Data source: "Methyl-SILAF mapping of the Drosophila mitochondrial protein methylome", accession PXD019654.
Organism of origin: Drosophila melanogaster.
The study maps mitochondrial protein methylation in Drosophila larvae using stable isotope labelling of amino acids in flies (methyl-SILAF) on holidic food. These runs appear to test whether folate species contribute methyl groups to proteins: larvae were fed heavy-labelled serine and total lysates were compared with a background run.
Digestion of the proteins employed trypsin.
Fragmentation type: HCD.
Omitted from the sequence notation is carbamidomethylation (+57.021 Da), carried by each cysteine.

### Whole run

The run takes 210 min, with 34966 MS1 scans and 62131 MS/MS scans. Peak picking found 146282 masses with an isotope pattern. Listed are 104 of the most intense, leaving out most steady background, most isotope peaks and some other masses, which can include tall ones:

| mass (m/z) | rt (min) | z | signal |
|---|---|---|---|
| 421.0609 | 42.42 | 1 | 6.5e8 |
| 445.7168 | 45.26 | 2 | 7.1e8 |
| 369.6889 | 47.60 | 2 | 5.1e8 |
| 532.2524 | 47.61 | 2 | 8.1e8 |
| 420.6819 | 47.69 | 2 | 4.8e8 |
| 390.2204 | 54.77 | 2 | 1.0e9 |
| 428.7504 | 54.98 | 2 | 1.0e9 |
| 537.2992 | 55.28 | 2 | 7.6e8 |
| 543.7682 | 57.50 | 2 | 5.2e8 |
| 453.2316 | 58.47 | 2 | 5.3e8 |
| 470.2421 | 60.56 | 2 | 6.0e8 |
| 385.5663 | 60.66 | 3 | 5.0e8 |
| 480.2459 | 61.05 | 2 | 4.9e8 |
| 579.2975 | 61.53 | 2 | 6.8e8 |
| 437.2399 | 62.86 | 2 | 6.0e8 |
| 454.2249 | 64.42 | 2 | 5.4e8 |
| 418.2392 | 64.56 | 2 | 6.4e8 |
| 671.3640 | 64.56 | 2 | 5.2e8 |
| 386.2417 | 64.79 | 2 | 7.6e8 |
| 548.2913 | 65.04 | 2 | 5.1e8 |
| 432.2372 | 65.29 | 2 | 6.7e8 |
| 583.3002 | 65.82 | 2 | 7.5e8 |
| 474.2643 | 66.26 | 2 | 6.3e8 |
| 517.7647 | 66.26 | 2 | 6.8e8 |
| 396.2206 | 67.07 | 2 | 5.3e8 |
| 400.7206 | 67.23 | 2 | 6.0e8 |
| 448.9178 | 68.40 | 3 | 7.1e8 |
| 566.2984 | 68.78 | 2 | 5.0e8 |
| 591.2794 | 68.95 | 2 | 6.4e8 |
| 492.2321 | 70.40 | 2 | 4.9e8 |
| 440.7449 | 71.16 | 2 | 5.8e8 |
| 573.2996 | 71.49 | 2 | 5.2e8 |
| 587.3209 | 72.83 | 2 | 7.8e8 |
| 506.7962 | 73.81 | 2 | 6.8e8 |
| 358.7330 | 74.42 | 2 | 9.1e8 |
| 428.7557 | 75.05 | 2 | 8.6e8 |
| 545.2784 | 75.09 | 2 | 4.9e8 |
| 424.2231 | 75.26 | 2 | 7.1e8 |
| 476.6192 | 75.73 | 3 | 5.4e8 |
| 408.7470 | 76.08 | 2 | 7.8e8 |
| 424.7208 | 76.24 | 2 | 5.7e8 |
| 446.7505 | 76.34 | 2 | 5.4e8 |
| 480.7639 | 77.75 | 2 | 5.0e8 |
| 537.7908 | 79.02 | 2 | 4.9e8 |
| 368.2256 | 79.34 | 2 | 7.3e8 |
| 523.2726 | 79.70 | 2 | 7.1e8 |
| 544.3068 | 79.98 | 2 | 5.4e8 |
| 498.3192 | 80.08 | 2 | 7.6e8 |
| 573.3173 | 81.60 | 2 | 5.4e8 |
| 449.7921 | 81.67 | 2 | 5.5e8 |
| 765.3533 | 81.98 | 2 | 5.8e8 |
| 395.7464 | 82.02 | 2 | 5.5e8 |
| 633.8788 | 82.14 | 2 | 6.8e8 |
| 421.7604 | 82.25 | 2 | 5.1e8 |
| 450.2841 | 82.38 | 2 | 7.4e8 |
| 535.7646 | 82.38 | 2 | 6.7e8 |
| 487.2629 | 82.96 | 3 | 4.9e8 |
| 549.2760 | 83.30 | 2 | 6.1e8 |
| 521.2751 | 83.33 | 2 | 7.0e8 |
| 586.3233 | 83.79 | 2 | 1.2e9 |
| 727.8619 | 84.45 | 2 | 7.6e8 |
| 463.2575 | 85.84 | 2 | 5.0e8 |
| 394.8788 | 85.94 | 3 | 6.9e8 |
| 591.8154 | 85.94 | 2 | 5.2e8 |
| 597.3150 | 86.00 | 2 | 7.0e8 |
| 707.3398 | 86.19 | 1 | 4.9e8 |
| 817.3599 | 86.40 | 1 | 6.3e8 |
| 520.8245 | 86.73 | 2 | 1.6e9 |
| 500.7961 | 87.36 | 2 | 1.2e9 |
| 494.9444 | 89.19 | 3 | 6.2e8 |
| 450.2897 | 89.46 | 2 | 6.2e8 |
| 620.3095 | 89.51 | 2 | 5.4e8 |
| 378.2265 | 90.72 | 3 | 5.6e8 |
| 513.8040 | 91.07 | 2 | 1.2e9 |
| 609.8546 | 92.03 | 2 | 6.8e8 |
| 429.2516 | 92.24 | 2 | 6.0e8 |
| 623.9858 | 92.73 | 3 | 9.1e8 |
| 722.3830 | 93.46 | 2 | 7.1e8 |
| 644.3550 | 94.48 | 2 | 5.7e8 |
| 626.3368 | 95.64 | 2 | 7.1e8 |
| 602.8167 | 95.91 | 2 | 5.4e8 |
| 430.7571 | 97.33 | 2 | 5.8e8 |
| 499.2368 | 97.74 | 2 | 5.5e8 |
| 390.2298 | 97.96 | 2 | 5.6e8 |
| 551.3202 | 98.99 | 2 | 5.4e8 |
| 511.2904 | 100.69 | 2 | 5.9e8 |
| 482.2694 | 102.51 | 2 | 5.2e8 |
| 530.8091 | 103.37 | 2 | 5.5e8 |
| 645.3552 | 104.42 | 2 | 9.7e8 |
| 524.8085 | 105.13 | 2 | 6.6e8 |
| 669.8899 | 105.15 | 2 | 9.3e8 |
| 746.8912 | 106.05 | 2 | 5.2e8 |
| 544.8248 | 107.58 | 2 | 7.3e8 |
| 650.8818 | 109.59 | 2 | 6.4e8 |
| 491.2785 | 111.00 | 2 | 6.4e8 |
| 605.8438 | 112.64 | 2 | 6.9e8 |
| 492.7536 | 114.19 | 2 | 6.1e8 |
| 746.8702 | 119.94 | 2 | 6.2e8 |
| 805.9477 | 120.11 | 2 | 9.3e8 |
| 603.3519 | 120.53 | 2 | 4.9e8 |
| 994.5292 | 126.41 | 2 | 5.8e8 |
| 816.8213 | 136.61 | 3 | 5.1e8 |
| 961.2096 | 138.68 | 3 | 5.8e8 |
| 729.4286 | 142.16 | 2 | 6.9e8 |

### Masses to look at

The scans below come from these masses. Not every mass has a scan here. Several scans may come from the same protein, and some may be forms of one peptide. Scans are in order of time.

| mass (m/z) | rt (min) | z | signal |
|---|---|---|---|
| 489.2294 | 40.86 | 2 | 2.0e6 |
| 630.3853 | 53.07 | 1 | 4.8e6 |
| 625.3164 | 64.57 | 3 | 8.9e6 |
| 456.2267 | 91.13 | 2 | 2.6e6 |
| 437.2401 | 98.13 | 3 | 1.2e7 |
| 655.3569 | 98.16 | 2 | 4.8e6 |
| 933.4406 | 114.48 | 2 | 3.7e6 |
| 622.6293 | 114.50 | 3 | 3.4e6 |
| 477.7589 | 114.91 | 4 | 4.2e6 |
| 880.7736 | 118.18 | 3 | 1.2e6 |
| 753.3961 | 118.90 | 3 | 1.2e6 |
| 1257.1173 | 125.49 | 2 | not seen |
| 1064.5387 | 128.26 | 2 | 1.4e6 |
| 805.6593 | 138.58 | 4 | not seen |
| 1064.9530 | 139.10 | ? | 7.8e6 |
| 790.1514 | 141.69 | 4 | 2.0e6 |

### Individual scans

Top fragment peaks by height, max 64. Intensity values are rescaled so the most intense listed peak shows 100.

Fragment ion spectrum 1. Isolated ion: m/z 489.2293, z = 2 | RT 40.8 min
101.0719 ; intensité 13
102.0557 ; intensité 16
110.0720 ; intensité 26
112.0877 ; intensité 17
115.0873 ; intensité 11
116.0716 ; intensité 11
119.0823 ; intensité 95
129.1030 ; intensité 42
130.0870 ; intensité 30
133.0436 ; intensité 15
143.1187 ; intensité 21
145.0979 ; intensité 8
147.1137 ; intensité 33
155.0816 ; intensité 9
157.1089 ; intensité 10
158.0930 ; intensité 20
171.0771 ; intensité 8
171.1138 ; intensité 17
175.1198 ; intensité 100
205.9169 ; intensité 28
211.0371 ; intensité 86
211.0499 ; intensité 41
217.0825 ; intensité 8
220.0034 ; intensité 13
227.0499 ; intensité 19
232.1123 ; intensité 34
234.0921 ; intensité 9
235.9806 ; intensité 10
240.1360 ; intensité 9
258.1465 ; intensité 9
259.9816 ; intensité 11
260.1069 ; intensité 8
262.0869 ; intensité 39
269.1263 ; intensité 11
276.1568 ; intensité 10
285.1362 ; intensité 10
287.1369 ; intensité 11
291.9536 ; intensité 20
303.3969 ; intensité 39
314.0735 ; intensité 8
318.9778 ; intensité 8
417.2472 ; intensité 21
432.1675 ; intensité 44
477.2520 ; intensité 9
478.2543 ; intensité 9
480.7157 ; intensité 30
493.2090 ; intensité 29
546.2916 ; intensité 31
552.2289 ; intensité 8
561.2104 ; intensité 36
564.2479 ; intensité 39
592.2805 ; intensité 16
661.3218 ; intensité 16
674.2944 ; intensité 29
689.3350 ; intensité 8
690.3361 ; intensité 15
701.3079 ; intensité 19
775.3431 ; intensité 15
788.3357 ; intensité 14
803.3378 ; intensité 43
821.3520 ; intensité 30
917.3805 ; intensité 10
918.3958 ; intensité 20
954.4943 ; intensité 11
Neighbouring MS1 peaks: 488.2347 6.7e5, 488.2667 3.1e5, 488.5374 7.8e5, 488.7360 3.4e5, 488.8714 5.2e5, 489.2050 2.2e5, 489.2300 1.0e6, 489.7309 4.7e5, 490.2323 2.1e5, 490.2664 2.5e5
Match: RCDELER
P(correct): 99%
Ion assignments:
| m/z | ion |
|---|---|
| 175.1198 | y1 |
| 432.1675 | b3 |
| 803.3378 | b6 |
| 561.2104 | b4 |
| 546.2916 | y4 |
| 480.7157 | precursor-NH3^2 |
| 821.3520 | y6 |
| 674.2944 | b5 |
| 417.2472 | y3 |
| 158.0930 | y1-NH3 |
| 112.0877 | imm(R-NH3) |
| 661.3218 | y5 |
| 102.0557 | imm(E) |
| 775.3431 | a6 |
| 133.0436 | imm(C(cam)) |
| 287.1369 | y2-NH3 |
| 157.1089 | y1-H2O |

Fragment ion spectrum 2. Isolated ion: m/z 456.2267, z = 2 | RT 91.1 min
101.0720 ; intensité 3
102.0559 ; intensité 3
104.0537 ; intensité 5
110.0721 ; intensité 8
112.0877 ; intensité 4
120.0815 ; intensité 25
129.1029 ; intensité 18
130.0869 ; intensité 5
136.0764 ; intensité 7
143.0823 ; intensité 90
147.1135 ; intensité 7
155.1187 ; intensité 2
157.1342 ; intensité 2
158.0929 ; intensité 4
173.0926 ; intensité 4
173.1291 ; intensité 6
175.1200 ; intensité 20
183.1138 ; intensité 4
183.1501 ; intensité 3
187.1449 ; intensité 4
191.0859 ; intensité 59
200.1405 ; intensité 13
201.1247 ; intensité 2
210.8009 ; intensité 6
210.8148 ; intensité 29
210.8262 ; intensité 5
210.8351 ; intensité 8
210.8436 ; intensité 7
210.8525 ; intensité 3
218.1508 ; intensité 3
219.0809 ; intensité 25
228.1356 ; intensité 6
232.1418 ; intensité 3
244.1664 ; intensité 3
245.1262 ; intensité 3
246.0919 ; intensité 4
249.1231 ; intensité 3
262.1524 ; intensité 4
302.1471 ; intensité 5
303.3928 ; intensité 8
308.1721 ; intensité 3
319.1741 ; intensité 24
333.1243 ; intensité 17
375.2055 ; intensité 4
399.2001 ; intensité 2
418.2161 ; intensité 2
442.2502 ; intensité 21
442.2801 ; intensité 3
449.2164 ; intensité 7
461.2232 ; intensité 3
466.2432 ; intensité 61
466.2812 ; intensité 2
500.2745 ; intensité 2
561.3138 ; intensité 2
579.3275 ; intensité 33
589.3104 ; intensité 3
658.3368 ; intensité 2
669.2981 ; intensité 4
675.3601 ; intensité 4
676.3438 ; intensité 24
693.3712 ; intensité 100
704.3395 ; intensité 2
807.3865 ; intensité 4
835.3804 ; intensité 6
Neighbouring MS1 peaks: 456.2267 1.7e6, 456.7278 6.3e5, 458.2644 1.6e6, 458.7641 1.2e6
Match: SMNLFGSR
P(correct): 99%
Ion assignments:
| m/z | ion |
|---|---|
| 693.3712 | y6 |
| 466.2432 | y4 |
| 191.0859 | a2 |
| 579.3275 | y5 |
| 219.0809 | b2 |
| 120.0815 | imm(F) |
| 319.1741 | y3 |
| 676.3438 | y6-NH3 |
| 175.1200 | y1 |
| 333.1243 | b3 |
| 200.1405 | int. NL-CO |
| 449.2164 | y4-NH3 |
| 228.1356 | int. NL |
| 104.0537 | imm(M) |
| 302.1471 | y3-NH3 |
| 246.0919 | int. MN |
| 158.0929 | y1-NH3 |
| 262.1524 | y2 |
| 675.3601 | y6-H2O |
| 112.0877 | imm(R-NH3) |
| 375.2055 | int. NLF |
| 807.3865 | y7-NH3 |
| 245.1262 | y2-NH3 |
| 561.3138 | y5-H2O |

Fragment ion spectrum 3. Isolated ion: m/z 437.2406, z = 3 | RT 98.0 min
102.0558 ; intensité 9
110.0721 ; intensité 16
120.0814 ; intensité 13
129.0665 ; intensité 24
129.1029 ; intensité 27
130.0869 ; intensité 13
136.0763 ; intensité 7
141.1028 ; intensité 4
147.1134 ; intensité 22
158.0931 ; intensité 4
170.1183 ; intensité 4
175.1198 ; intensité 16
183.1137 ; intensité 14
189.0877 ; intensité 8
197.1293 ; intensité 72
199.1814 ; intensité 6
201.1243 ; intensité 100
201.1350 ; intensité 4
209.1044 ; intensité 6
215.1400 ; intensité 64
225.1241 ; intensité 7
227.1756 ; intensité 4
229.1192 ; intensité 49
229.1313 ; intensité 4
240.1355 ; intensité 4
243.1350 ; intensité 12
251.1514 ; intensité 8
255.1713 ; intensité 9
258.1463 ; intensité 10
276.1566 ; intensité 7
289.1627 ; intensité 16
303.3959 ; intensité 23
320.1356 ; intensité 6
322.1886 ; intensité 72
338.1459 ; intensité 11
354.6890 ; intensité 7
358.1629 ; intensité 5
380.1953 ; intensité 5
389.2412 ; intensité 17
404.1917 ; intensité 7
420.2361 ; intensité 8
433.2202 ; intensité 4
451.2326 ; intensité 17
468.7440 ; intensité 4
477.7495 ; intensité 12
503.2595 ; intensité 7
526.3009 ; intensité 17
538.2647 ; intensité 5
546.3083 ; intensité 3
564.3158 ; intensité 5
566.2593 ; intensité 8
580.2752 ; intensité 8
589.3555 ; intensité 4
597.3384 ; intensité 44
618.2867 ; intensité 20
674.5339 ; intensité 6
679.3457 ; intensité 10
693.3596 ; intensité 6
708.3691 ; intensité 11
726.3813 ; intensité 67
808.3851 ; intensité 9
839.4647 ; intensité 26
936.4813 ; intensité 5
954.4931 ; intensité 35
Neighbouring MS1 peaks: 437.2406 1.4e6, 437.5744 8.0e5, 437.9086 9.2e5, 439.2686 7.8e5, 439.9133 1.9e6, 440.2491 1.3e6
Match: EIIDLEAHLEK
P(correct): 99%
Ion assignments:
| m/z | ion |
|---|---|
| 322.1886 | int. AHL |
| 726.3813 | y6 |
| 215.1400 | a2 |
| 597.3384 | y5 |
| 954.4931 | y8 |
| 129.1029 | y1-H2O |
| 839.4647 | y7 |
| 147.1134 | y1 |
| 526.3009 | y4 |
| 451.2326 | int. LEAH |
| 389.2412 | y3 |
| 110.0721 | imm(H) |
| 130.0869 | y1-NH3 |
| 477.7495 | y8^2 |
| 243.1350 | b2 |
| 338.1459 | int. EAH |
| 708.3691 | y6-H2O |
| 258.1463 | y2-H2O |
| 102.0558 | a1 |
| 420.2361 | y7^2 |
| 354.6890 | y6-H2O^2 |
| 225.1241 | b2-H2O |
| 276.1566 | y2 |
| 320.1356 | int. EAH-H2O |
| 358.1629 | int. DLE |
| 936.4813 | y8-H2O |
| 380.1953 | int. HLE |
| 468.7440 | y8-H2O^2 |

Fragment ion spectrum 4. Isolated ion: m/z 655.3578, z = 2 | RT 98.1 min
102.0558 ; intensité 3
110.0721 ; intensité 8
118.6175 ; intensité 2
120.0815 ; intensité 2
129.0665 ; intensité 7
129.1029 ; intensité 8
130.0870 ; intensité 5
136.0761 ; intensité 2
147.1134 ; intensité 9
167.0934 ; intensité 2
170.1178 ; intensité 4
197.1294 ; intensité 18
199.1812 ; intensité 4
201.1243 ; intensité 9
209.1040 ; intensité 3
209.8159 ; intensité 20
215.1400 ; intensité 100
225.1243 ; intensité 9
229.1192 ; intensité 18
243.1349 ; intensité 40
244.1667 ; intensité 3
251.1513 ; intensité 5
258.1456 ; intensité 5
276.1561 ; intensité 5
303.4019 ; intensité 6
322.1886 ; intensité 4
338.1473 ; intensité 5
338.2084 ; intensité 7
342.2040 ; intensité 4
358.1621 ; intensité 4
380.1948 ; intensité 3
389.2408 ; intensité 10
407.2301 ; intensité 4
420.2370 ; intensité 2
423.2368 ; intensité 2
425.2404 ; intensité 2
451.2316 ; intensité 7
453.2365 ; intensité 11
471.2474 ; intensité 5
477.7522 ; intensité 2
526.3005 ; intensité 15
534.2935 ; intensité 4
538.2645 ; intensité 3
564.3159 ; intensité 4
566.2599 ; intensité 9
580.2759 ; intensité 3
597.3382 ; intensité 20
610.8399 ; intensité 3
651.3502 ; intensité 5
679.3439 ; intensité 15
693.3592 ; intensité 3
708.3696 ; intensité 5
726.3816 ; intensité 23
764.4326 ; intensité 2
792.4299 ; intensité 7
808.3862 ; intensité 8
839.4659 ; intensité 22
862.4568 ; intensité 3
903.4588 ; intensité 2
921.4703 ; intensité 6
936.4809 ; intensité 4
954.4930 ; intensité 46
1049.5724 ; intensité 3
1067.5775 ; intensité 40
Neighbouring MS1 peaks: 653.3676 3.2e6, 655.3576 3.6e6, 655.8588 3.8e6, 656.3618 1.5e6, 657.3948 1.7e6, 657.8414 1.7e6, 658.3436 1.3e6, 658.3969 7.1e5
Same neutral mass as scan 3, at another charge and at about the same time. Recurring here: scan 3's y3, y4, y5, y6, y7, y7^2, y8 and y8^2.
Match: EIIDLEAHLEK
P(correct): 99%
Ion assignments:
| m/z | ion |
|---|---|
| 215.1400 | a2 |
| 954.4930 | y8 |
| 243.1349 | b2 |
| 1067.5775 | y9 |
| 726.3816 | y6 |
| 839.4659 | y7 |
| 597.3382 | y5 |
| 229.1192 | int. ID |
| 526.3005 | y4 |
| 453.2365 | b4-H2O |
| 389.2408 | y3 |
| 201.1243 | int. ID-CO |
| 225.1243 | b2-H2O |
| 147.1134 | y1 |
| 110.0721 | imm(H) |
| 129.1029 | y1-H2O |
| 451.2316 | int. LEAH |
| 338.2084 | b3-H2O |
| 921.4703 | b8 |
| 251.1513 | int. HL |
| 471.2474 | b4 |
| 258.1456 | y2-H2O |
| 130.0870 | y1-NH3 |
| 276.1561 | y2 |
| 708.3696 | y6-H2O |
| 338.1473 | int. EAH |
| 358.1621 | int. DLE |
| 936.4809 | y8-H2O |
| 534.2935 | y9^2 |
| 342.2040 | int. IID |
| 322.1886 | int. AHL |
| 102.0558 | a1 |
| 380.1948 | int. HLE |
| 209.1040 | int. AH |
| 1049.5724 | y9-H2O |
| 420.2370 | y7^2 |
| 903.4588 | b8-H2O |
| 477.7522 | y8^2 |

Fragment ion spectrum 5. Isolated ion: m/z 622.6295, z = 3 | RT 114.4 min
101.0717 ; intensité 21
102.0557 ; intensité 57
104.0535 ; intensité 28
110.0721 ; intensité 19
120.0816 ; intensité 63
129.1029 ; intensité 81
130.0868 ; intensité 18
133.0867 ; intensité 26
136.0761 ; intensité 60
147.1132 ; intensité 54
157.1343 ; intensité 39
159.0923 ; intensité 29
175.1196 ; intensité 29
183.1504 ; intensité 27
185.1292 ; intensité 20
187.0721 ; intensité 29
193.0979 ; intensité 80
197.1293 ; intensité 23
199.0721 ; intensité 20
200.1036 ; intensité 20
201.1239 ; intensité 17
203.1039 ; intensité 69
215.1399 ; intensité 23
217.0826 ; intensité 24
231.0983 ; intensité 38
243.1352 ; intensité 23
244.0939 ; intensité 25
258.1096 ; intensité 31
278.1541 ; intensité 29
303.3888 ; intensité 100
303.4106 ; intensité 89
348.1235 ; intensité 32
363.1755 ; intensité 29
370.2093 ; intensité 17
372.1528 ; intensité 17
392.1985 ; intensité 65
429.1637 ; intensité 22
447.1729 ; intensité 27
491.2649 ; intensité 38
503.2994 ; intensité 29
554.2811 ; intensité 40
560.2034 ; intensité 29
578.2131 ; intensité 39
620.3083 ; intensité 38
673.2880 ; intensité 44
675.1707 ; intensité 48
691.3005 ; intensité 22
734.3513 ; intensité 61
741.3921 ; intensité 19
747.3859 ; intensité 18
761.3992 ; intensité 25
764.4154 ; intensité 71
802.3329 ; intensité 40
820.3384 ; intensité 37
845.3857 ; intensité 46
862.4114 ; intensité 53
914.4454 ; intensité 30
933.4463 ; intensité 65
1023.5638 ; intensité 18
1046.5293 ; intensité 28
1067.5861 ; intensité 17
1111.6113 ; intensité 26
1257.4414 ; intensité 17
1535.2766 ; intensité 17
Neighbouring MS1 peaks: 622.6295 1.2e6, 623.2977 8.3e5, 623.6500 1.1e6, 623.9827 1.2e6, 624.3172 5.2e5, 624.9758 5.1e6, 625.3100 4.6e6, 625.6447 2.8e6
Match: TESEMIELAQNEVNMK
P(correct): 99%
Ion assignments:
| m/z | ion |
|---|---|
| 129.1029 | y1-H2O |
| 203.1039 | a2 |
| 392.1985 | y3 |
| 933.4463 | y8 |
| 734.3513 | y6 |
| 102.0557 | imm(E) |
| 147.1132 | y1 |
| 862.4114 | y7 |
| 845.3857 | y7-NH3 |
| 673.2880 | b6-H2O |
| 802.3329 | b7-H2O |
| 578.2131 | b5 |
| 491.2649 | y4 |
| 620.3083 | y5 |
| 231.0983 | b2 |
| 820.3384 | b7 |
| 348.1235 | int. SEM |
| 560.2034 | b5-H2O |
| 278.1541 | y2 |
| 104.0535 | imm(M) |
| 1046.5293 | y9 |
| 447.1729 | b4 |
| 691.3005 | b6 |
| 429.1637 | b4-H2O |
| 101.0717 | imm(Q) |
| 130.0868 | y1-NH3 |
| 372.1528 | int. QNE |

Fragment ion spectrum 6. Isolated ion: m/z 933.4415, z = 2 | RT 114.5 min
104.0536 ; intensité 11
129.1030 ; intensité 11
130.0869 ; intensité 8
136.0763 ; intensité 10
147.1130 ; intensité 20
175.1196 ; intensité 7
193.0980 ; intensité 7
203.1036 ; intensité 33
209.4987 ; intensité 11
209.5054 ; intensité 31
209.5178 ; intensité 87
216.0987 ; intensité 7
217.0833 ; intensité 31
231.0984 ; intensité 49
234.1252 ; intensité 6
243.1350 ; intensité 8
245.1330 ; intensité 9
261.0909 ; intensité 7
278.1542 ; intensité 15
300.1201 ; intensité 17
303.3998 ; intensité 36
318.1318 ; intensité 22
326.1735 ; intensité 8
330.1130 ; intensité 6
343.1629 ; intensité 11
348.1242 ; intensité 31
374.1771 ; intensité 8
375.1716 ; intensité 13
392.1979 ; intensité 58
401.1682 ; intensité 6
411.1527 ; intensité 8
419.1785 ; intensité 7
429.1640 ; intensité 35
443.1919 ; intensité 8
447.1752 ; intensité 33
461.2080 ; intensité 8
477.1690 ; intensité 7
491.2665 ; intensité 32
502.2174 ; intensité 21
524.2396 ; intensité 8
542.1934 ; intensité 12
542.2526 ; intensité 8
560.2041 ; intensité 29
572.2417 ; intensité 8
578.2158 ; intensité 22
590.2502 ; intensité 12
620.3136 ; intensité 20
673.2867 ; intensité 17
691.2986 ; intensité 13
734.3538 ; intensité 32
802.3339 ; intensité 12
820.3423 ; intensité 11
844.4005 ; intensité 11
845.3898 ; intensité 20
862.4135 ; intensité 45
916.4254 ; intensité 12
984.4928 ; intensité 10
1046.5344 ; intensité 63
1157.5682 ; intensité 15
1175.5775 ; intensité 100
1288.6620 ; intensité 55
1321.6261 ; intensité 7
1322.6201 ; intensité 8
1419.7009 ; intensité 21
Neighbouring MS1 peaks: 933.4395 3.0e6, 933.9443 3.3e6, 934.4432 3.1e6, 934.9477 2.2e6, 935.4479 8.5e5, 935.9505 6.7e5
The same neutral mass as scan 5, in a different charge state and at about the same time. Recurring here: that scan's y1, y2, y3, y4, y5, y6, y7 and y9.
Match: TESEMIELAQNEVNMK
P(correct): 99%
Ion assignments:
| m/z | ion |
|---|---|
| 1175.5775 | y10 |
| 1046.5344 | y9 |
| 392.1979 | y3 |
| 1288.6620 | y11 |
| 231.0984 | b2 |
| 862.4135 | y7 |
| 429.1640 | b4-H2O |
| 203.1036 | a2 |
| 447.1752 | b4 |
| 491.2665 | y4 |
| 734.3538 | y6 |
| 217.0833 | int. ES |
| 348.1242 | int. SEM |
| 560.2041 | b5-H2O |
| 318.1318 | b3 |
| 578.2158 | b5 |
| 1419.7009 | y12 |
| 147.1130 | y1 |
| 845.3898 | y7-NH3 |
| 620.3136 | y5 |
| 300.1201 | b3-H2O |
| 673.2867 | b6-H2O |
| 278.1542 | y2 |
| 1157.5682 | y10-H2O |
| 375.1716 | y3-NH3 |
| 691.2986 | b6 |
| 802.3339 | b7-H2O |
| 916.4254 | y8-NH3 |
| 343.1629 | int. NEV |
| 844.4005 | y7-H2O |
| 820.3423 | b7 |
| 104.0536 | imm(M) |
| 129.1030 | y1-H2O |
| 245.1330 | int. MI |
| 443.1919 | int. AQNE |
| 243.1350 | int. IE |
| 130.0869 | y1-NH3 |
| 461.2080 | int. SEMI |
| 374.1771 | int. EMI |
| 477.1690 | int. ESEM |
| 261.0909 | int. EM |
| 419.1785 | a4 |
| 330.1130 | int. SEM-H2O |

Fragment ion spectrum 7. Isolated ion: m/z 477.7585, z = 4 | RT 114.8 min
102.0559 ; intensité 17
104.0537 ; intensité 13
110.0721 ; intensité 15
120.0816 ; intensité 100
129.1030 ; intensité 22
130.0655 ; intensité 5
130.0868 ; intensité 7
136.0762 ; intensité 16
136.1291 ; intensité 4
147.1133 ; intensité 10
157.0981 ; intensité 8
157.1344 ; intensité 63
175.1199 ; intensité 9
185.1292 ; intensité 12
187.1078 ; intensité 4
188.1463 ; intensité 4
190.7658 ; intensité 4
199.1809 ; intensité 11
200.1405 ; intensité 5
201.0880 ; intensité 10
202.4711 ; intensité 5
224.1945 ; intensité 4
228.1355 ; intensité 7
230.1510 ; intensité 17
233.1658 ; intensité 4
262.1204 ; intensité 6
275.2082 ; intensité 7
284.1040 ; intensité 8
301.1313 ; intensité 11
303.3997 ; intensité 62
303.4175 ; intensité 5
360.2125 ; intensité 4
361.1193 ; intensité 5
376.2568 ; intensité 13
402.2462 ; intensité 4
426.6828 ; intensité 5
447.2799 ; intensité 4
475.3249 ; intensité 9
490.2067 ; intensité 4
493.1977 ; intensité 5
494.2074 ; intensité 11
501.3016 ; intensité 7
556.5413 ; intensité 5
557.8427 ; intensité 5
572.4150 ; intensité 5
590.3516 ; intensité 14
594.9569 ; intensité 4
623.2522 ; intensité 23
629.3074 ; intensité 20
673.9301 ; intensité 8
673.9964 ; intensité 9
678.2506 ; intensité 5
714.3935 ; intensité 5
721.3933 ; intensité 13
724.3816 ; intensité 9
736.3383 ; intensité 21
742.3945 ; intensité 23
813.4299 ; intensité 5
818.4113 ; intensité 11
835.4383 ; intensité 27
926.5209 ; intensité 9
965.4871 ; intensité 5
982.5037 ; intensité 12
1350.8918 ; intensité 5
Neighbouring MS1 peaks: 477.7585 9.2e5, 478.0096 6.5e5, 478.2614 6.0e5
Match: AIYHTLNLFNMDVTKK
P(correct): 99%
Ion assignments:
| m/z | ion |
|---|---|
| 120.0816 | imm(F) |
| 157.1344 | a2 |
| 835.4383 | y7 |
| 129.1030 | y1-H2O |
| 230.1510 | int. TK |
| 136.0762 | imm(Y) |
| 110.0721 | imm(H) |
| 590.3516 | y5 |
| 721.3933 | y6 |
| 376.2568 | y3 |
| 104.0537 | imm(M) |
| 185.1292 | b2 |
| 982.5037 | y8 |
| 818.4113 | y7-NH3 |
| 301.1313 | int. YH |
| 147.1133 | y1 |
| 475.3249 | y4 |
| 926.5209 | b8 |
| 275.2082 | y2 |
| 130.0868 | y1-NH3 |
| 228.1355 | int. LN |
| 262.1204 | int. FN |
| 813.4299 | b7 |
| 200.1405 | int. LN-CO |
| 361.1193 | int. NMD |
| 965.4871 | y8-NH3 |

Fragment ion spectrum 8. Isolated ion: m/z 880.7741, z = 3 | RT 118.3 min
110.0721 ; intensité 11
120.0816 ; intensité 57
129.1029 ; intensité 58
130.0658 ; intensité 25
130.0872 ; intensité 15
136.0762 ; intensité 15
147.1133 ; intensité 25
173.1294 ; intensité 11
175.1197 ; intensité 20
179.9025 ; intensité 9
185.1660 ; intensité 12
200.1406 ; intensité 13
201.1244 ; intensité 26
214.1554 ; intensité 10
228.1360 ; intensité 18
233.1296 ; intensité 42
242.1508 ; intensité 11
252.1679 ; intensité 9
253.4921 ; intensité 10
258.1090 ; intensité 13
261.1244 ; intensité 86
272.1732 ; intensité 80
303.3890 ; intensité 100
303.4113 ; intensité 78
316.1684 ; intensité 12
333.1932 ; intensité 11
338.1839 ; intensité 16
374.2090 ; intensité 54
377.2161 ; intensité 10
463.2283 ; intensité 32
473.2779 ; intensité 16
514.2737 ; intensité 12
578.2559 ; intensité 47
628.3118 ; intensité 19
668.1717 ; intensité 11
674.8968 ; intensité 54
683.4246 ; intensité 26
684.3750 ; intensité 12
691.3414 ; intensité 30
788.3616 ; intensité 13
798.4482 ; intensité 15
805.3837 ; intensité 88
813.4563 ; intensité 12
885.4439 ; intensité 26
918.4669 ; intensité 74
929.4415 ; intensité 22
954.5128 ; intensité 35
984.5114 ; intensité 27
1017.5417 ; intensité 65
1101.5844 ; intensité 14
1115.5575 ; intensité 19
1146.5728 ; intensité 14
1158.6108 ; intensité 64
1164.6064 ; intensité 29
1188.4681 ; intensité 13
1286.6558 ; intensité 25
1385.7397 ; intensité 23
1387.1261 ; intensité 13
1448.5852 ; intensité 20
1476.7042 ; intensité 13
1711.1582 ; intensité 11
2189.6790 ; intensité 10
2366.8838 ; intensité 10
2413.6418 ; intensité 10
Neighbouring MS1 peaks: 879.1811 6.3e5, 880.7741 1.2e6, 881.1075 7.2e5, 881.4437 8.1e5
Match: KVLENTQGFFSDQEVLNLDSSNR
P(correct): 90%
Ion assignments:
| m/z | ion |
|---|---|
| 805.3837 | y7 |
| 918.4669 | y8 |
| 1017.5417 | b9 |
| 120.0816 | imm(F) |
| 578.2559 | y5 |
| 463.2283 | y4 |
| 691.3414 | y6 |
| 1164.6064 | b10 |
| 175.1197 | y1 |
| 1146.5728 | y10 |
| 1476.7042 | y13 |
| 788.3616 | y7-NH3 |
| 813.4563 | b7 |

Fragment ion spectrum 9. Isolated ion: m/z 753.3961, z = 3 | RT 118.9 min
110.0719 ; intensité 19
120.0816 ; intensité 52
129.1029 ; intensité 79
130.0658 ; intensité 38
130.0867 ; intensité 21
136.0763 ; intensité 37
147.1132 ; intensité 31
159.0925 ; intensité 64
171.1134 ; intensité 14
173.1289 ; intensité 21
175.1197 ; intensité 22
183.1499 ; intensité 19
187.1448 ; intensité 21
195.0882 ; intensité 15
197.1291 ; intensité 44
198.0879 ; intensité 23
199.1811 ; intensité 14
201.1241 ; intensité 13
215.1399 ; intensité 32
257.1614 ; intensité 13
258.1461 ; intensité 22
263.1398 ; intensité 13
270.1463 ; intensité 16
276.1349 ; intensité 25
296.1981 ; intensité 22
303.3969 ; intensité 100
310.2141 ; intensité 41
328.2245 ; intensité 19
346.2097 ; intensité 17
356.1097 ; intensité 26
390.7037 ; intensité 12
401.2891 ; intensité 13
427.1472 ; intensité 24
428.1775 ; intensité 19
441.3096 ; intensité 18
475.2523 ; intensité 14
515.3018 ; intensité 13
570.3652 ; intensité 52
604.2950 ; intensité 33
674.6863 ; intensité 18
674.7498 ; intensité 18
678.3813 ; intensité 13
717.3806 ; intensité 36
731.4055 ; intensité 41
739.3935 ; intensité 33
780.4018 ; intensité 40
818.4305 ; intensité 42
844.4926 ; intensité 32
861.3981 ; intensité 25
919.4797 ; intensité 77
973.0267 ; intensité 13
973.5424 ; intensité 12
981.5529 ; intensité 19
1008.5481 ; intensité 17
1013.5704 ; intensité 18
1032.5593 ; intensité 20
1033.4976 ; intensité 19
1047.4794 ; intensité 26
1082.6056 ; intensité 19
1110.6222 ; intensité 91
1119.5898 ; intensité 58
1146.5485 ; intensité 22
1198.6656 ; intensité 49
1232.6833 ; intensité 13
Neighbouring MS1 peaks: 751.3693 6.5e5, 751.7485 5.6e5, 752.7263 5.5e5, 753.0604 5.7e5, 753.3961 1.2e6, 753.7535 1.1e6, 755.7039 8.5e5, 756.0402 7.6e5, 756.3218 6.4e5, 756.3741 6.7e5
Match: KCLIGECWVPTNDLPVVQK with an M+2 precursor
P(correct): 90%
Ion assignments:
| m/z | ion |
|---|---|
| 1110.6222 | y10 |
| 129.1029 | y1-H2O |
| 159.0925 | imm(W) |
| 570.3652 | y5 |
| 310.2141 | int. LPV |
| 147.1132 | y1 |
| 1047.4794 | b8 |
| 861.3981 | b7 |
| 258.1461 | y2-NH3 |
| 296.1981 | int. PVV |
| 1146.5485 | b9 |
| 130.0867 | y1-NH3 |
| 428.1775 | int. PTND |
| 1013.5704 | y9 |
| 515.3018 | b4 |
| 257.1614 | y2-H2O |

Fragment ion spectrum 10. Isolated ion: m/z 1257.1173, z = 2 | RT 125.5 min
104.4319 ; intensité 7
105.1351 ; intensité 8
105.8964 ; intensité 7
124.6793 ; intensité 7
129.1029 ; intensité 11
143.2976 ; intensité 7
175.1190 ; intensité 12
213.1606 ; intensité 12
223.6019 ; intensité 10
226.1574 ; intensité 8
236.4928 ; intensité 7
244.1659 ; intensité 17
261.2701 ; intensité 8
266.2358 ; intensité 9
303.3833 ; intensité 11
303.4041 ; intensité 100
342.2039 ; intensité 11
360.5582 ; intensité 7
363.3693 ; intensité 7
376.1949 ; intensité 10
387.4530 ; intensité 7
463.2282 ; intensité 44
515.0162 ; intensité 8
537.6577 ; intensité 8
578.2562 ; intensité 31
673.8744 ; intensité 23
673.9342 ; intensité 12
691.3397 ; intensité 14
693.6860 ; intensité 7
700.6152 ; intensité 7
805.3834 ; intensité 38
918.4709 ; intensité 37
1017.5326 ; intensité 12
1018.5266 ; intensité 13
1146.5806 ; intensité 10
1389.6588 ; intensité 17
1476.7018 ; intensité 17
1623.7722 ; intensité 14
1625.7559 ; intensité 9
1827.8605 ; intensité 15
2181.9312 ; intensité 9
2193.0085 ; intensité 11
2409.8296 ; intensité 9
Match: VLENTQGFFSDQEVLNLDSSNR with an M+1 precursor
P(correct): 85%
Ion assignments:
| m/z | ion |
|---|---|
| 463.2282 | y4 |
| 805.3834 | y7 |
| 918.4709 | y8 |
| 578.2562 | y5 |
| 1476.7018 | y13 |
| 1389.6588 | y12 |
| 1827.8605 | y16 |
| 691.3397 | y6 |
| 1623.7722 | y14 |
| 213.1606 | b2 |
| 1017.5326 | y9 |
| 175.1190 | y1 |
| 342.2039 | b3 |
| 376.1949 | y3 |
| 1146.5806 | y10 |

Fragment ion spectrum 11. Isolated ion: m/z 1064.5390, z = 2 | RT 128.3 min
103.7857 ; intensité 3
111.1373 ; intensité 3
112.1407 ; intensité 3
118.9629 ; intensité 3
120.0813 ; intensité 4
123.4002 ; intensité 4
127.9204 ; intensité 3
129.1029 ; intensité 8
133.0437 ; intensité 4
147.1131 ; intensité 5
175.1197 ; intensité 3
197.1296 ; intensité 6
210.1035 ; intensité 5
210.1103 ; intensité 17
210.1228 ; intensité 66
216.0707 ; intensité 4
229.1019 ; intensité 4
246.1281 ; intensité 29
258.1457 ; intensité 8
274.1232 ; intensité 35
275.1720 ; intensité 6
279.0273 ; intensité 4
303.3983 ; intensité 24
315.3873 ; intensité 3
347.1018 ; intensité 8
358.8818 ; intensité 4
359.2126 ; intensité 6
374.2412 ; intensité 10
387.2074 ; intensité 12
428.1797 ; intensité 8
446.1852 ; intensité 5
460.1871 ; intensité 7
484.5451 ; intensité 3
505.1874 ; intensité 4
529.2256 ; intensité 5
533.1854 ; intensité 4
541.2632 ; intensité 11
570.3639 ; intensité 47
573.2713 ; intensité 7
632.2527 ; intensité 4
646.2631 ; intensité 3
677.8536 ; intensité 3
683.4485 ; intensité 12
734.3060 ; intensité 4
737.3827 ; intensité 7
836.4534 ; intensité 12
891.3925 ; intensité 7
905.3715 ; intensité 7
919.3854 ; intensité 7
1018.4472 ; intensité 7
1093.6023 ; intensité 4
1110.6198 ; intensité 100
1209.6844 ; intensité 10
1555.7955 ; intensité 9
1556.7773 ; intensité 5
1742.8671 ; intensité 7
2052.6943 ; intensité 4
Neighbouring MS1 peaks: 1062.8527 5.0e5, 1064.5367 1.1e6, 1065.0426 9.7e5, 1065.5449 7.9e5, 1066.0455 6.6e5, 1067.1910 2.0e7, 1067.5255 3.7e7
Match: CLIGECWVPTNDLPVVQK
P(correct): 99%
Ion assignments:
| m/z | ion |
|---|---|
| 1110.6198 | y10 |
| 570.3639 | y5 |
| 274.1232 | b2 |
| 246.1281 | a2 |
| 387.2074 | b3 |
| 683.4485 | y6 |
| 541.2632 | int. PTNDL |
| 1209.6844 | y11 |
| 374.2412 | y3 |
| 1555.7955 | y13 |
| 258.1457 | y2-NH3 |
| 129.1029 | y1-H2O |
| 428.1797 | int. PTND |
| 347.1018 | int. GEC |
| 573.2713 | b5 |
| 460.1871 | int. IGEC |
| 919.3854 | b7 |
| 891.3925 | a7 |
| 1018.4472 | b8 |
| 197.1296 | int. VP |
| 359.2126 | a3 |
| 275.1720 | y2 |
| 147.1131 | y1 |
| 446.1852 | int. CWV |
| 1093.6023 | y10-NH3 |
| 133.0437 | a1 |
| 533.1854 | int. GECW |

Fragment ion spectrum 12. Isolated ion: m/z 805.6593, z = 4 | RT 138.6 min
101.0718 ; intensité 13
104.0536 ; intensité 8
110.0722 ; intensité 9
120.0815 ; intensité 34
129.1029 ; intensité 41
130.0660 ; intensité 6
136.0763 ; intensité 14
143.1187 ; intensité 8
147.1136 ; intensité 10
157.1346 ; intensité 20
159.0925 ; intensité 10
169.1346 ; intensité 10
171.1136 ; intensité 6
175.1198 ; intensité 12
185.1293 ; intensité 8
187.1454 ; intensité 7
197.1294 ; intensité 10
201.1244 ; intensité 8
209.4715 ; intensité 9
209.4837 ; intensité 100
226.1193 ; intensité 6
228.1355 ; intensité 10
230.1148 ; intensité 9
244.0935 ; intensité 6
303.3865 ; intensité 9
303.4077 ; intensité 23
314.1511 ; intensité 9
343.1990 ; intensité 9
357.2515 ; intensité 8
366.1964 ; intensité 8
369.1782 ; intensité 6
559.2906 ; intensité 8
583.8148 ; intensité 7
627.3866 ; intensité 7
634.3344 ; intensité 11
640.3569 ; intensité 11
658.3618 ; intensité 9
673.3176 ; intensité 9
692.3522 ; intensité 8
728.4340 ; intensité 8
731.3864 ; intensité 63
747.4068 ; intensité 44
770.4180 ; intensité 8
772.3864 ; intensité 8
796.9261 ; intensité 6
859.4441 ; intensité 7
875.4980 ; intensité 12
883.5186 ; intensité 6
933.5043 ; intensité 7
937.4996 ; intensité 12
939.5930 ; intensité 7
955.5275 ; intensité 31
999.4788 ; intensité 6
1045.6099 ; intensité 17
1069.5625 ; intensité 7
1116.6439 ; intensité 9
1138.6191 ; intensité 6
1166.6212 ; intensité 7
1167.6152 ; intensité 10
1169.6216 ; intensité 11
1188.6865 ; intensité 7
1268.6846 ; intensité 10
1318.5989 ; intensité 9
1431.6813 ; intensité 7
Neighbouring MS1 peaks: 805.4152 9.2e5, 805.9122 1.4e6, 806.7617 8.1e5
Match: ALSDGSAAVGSTIPSFLNVIDTNEQPPTFNR with an M+1 precursor
P(correct): 85%
Ion assignments:
| m/z | ion |
|---|---|
| 731.3864 | y6 |
| 120.0815 | imm(F) |
| 157.1346 | a2 |
| 101.0718 | imm(Q) |
| 175.1198 | y1 |
| 634.3344 | y5 |
| 228.1355 | int. AVG |
| 658.3618 | int. PSFLNV |
| 230.1148 | int. SAA |
| 673.3176 | b8 |
| 1318.5989 | y11 |
| 185.1293 | b2 |
| 559.2906 | int. PSFLN |
| 366.1964 | y6^2 |
| 772.3864 | b9 |
| 1431.6813 | y12 |
| 859.4441 | y7 |
| 999.4788 | b12-H2O |
| 369.1782 | b4-H2O |

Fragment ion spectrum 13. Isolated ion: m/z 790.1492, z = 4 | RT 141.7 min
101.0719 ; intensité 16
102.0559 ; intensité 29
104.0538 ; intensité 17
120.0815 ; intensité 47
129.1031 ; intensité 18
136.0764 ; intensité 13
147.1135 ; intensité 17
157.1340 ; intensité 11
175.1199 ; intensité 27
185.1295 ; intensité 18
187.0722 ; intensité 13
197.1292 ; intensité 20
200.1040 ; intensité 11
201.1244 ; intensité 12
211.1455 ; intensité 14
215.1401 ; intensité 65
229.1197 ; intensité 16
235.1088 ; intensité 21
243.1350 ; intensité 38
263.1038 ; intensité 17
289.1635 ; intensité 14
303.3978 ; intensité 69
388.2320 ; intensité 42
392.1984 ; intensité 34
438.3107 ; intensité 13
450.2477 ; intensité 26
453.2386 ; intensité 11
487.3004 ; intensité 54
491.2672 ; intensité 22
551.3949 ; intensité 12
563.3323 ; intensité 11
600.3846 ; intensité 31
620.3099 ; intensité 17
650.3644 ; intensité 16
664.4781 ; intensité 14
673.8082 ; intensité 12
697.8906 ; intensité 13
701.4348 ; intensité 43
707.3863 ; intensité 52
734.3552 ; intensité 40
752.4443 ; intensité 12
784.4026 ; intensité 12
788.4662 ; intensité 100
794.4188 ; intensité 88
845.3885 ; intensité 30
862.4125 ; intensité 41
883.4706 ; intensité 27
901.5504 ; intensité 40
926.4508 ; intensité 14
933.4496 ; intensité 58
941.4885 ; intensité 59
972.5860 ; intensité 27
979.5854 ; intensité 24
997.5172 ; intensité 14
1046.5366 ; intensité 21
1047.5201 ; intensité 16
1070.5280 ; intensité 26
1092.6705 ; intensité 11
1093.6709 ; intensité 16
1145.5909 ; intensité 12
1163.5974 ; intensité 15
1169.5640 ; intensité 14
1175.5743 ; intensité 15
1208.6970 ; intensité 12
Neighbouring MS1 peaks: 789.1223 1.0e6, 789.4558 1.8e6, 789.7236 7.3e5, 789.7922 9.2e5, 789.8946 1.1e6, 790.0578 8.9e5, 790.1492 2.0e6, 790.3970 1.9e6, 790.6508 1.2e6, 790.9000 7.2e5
Match: EIIDLEAHLEKTESEMIELAQNEVNMK with an M+1 precursor
P(correct): 90%
Ion assignments:
| m/z | ion |
|---|---|
| 215.1401 | a2 |
| 933.4496 | y8 |
| 862.4125 | y7 |
| 734.3552 | y6 |
| 243.1350 | b2 |
| 392.1984 | y3 |
| 845.3885 | y7-NH3 |
| 102.0559 | a1 |
| 491.2672 | y4 |
| 1046.5366 | y9 |
| 129.1031 | y1-H2O |
| 147.1135 | y1 |
| 620.3099 | y5 |
| 104.0538 | imm(M) |
| 101.0719 | imm(Q) |
| 1163.5974 | b10 |
| 1175.5743 | y10 |
| 1145.5909 | b10-H2O |
| 453.2386 | b4-H2O |

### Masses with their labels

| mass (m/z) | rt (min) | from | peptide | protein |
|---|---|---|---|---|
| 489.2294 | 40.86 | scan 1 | RCDELER | Vha100-2 |
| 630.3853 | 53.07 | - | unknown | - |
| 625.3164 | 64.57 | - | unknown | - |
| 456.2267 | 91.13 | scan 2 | SMNLFGSR | Vha100-2 |
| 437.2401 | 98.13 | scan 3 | EIIDLEAHLEK | Vha100-2 |
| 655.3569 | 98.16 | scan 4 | EIIDLEAHLEK | Vha100-2 |
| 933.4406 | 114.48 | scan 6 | TESEMIELAQNEVNMK | Vha100-2 |
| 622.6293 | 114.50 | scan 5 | TESEMIELAQNEVNMK | Vha100-2 |
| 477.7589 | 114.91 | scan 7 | AIYHTLNLFNMDVTKK | Vha100-2 |
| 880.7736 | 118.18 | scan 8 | KVLENTQGFFSDQEVLNLDSSNR | Vha100-2 |
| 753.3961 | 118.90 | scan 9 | KCLIGECWVPTNDLPVVQK with an M+2 precursor | Vha100-2 |
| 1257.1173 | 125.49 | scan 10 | VLENTQGFFSDQEVLNLDSSNR with an M+1 precursor | Vha100-2 |
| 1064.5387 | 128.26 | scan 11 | CLIGECWVPTNDLPVVQK | Vha100-2 |
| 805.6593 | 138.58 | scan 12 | ALSDGSAAVGSTIPSFLNVIDTNEQPPTFNR with an M+1 precursor | Vha100-2 |
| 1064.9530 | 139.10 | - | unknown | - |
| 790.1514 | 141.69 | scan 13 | EIIDLEAHLEKTESEMIELAQNEVNMK with an M+1 precursor | Vha100-2 |

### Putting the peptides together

- Scans 1, 2, 3, 4, 5, 6, 7, 8, 9, 10, 11, 12 and 13: 11 peptides of V-type proton ATPase subunit a (Vha100-2, Q9VE75). These scans cover residues 57-63, 94-120, 131-153, 302-366 and 471-478 of its 834 residues.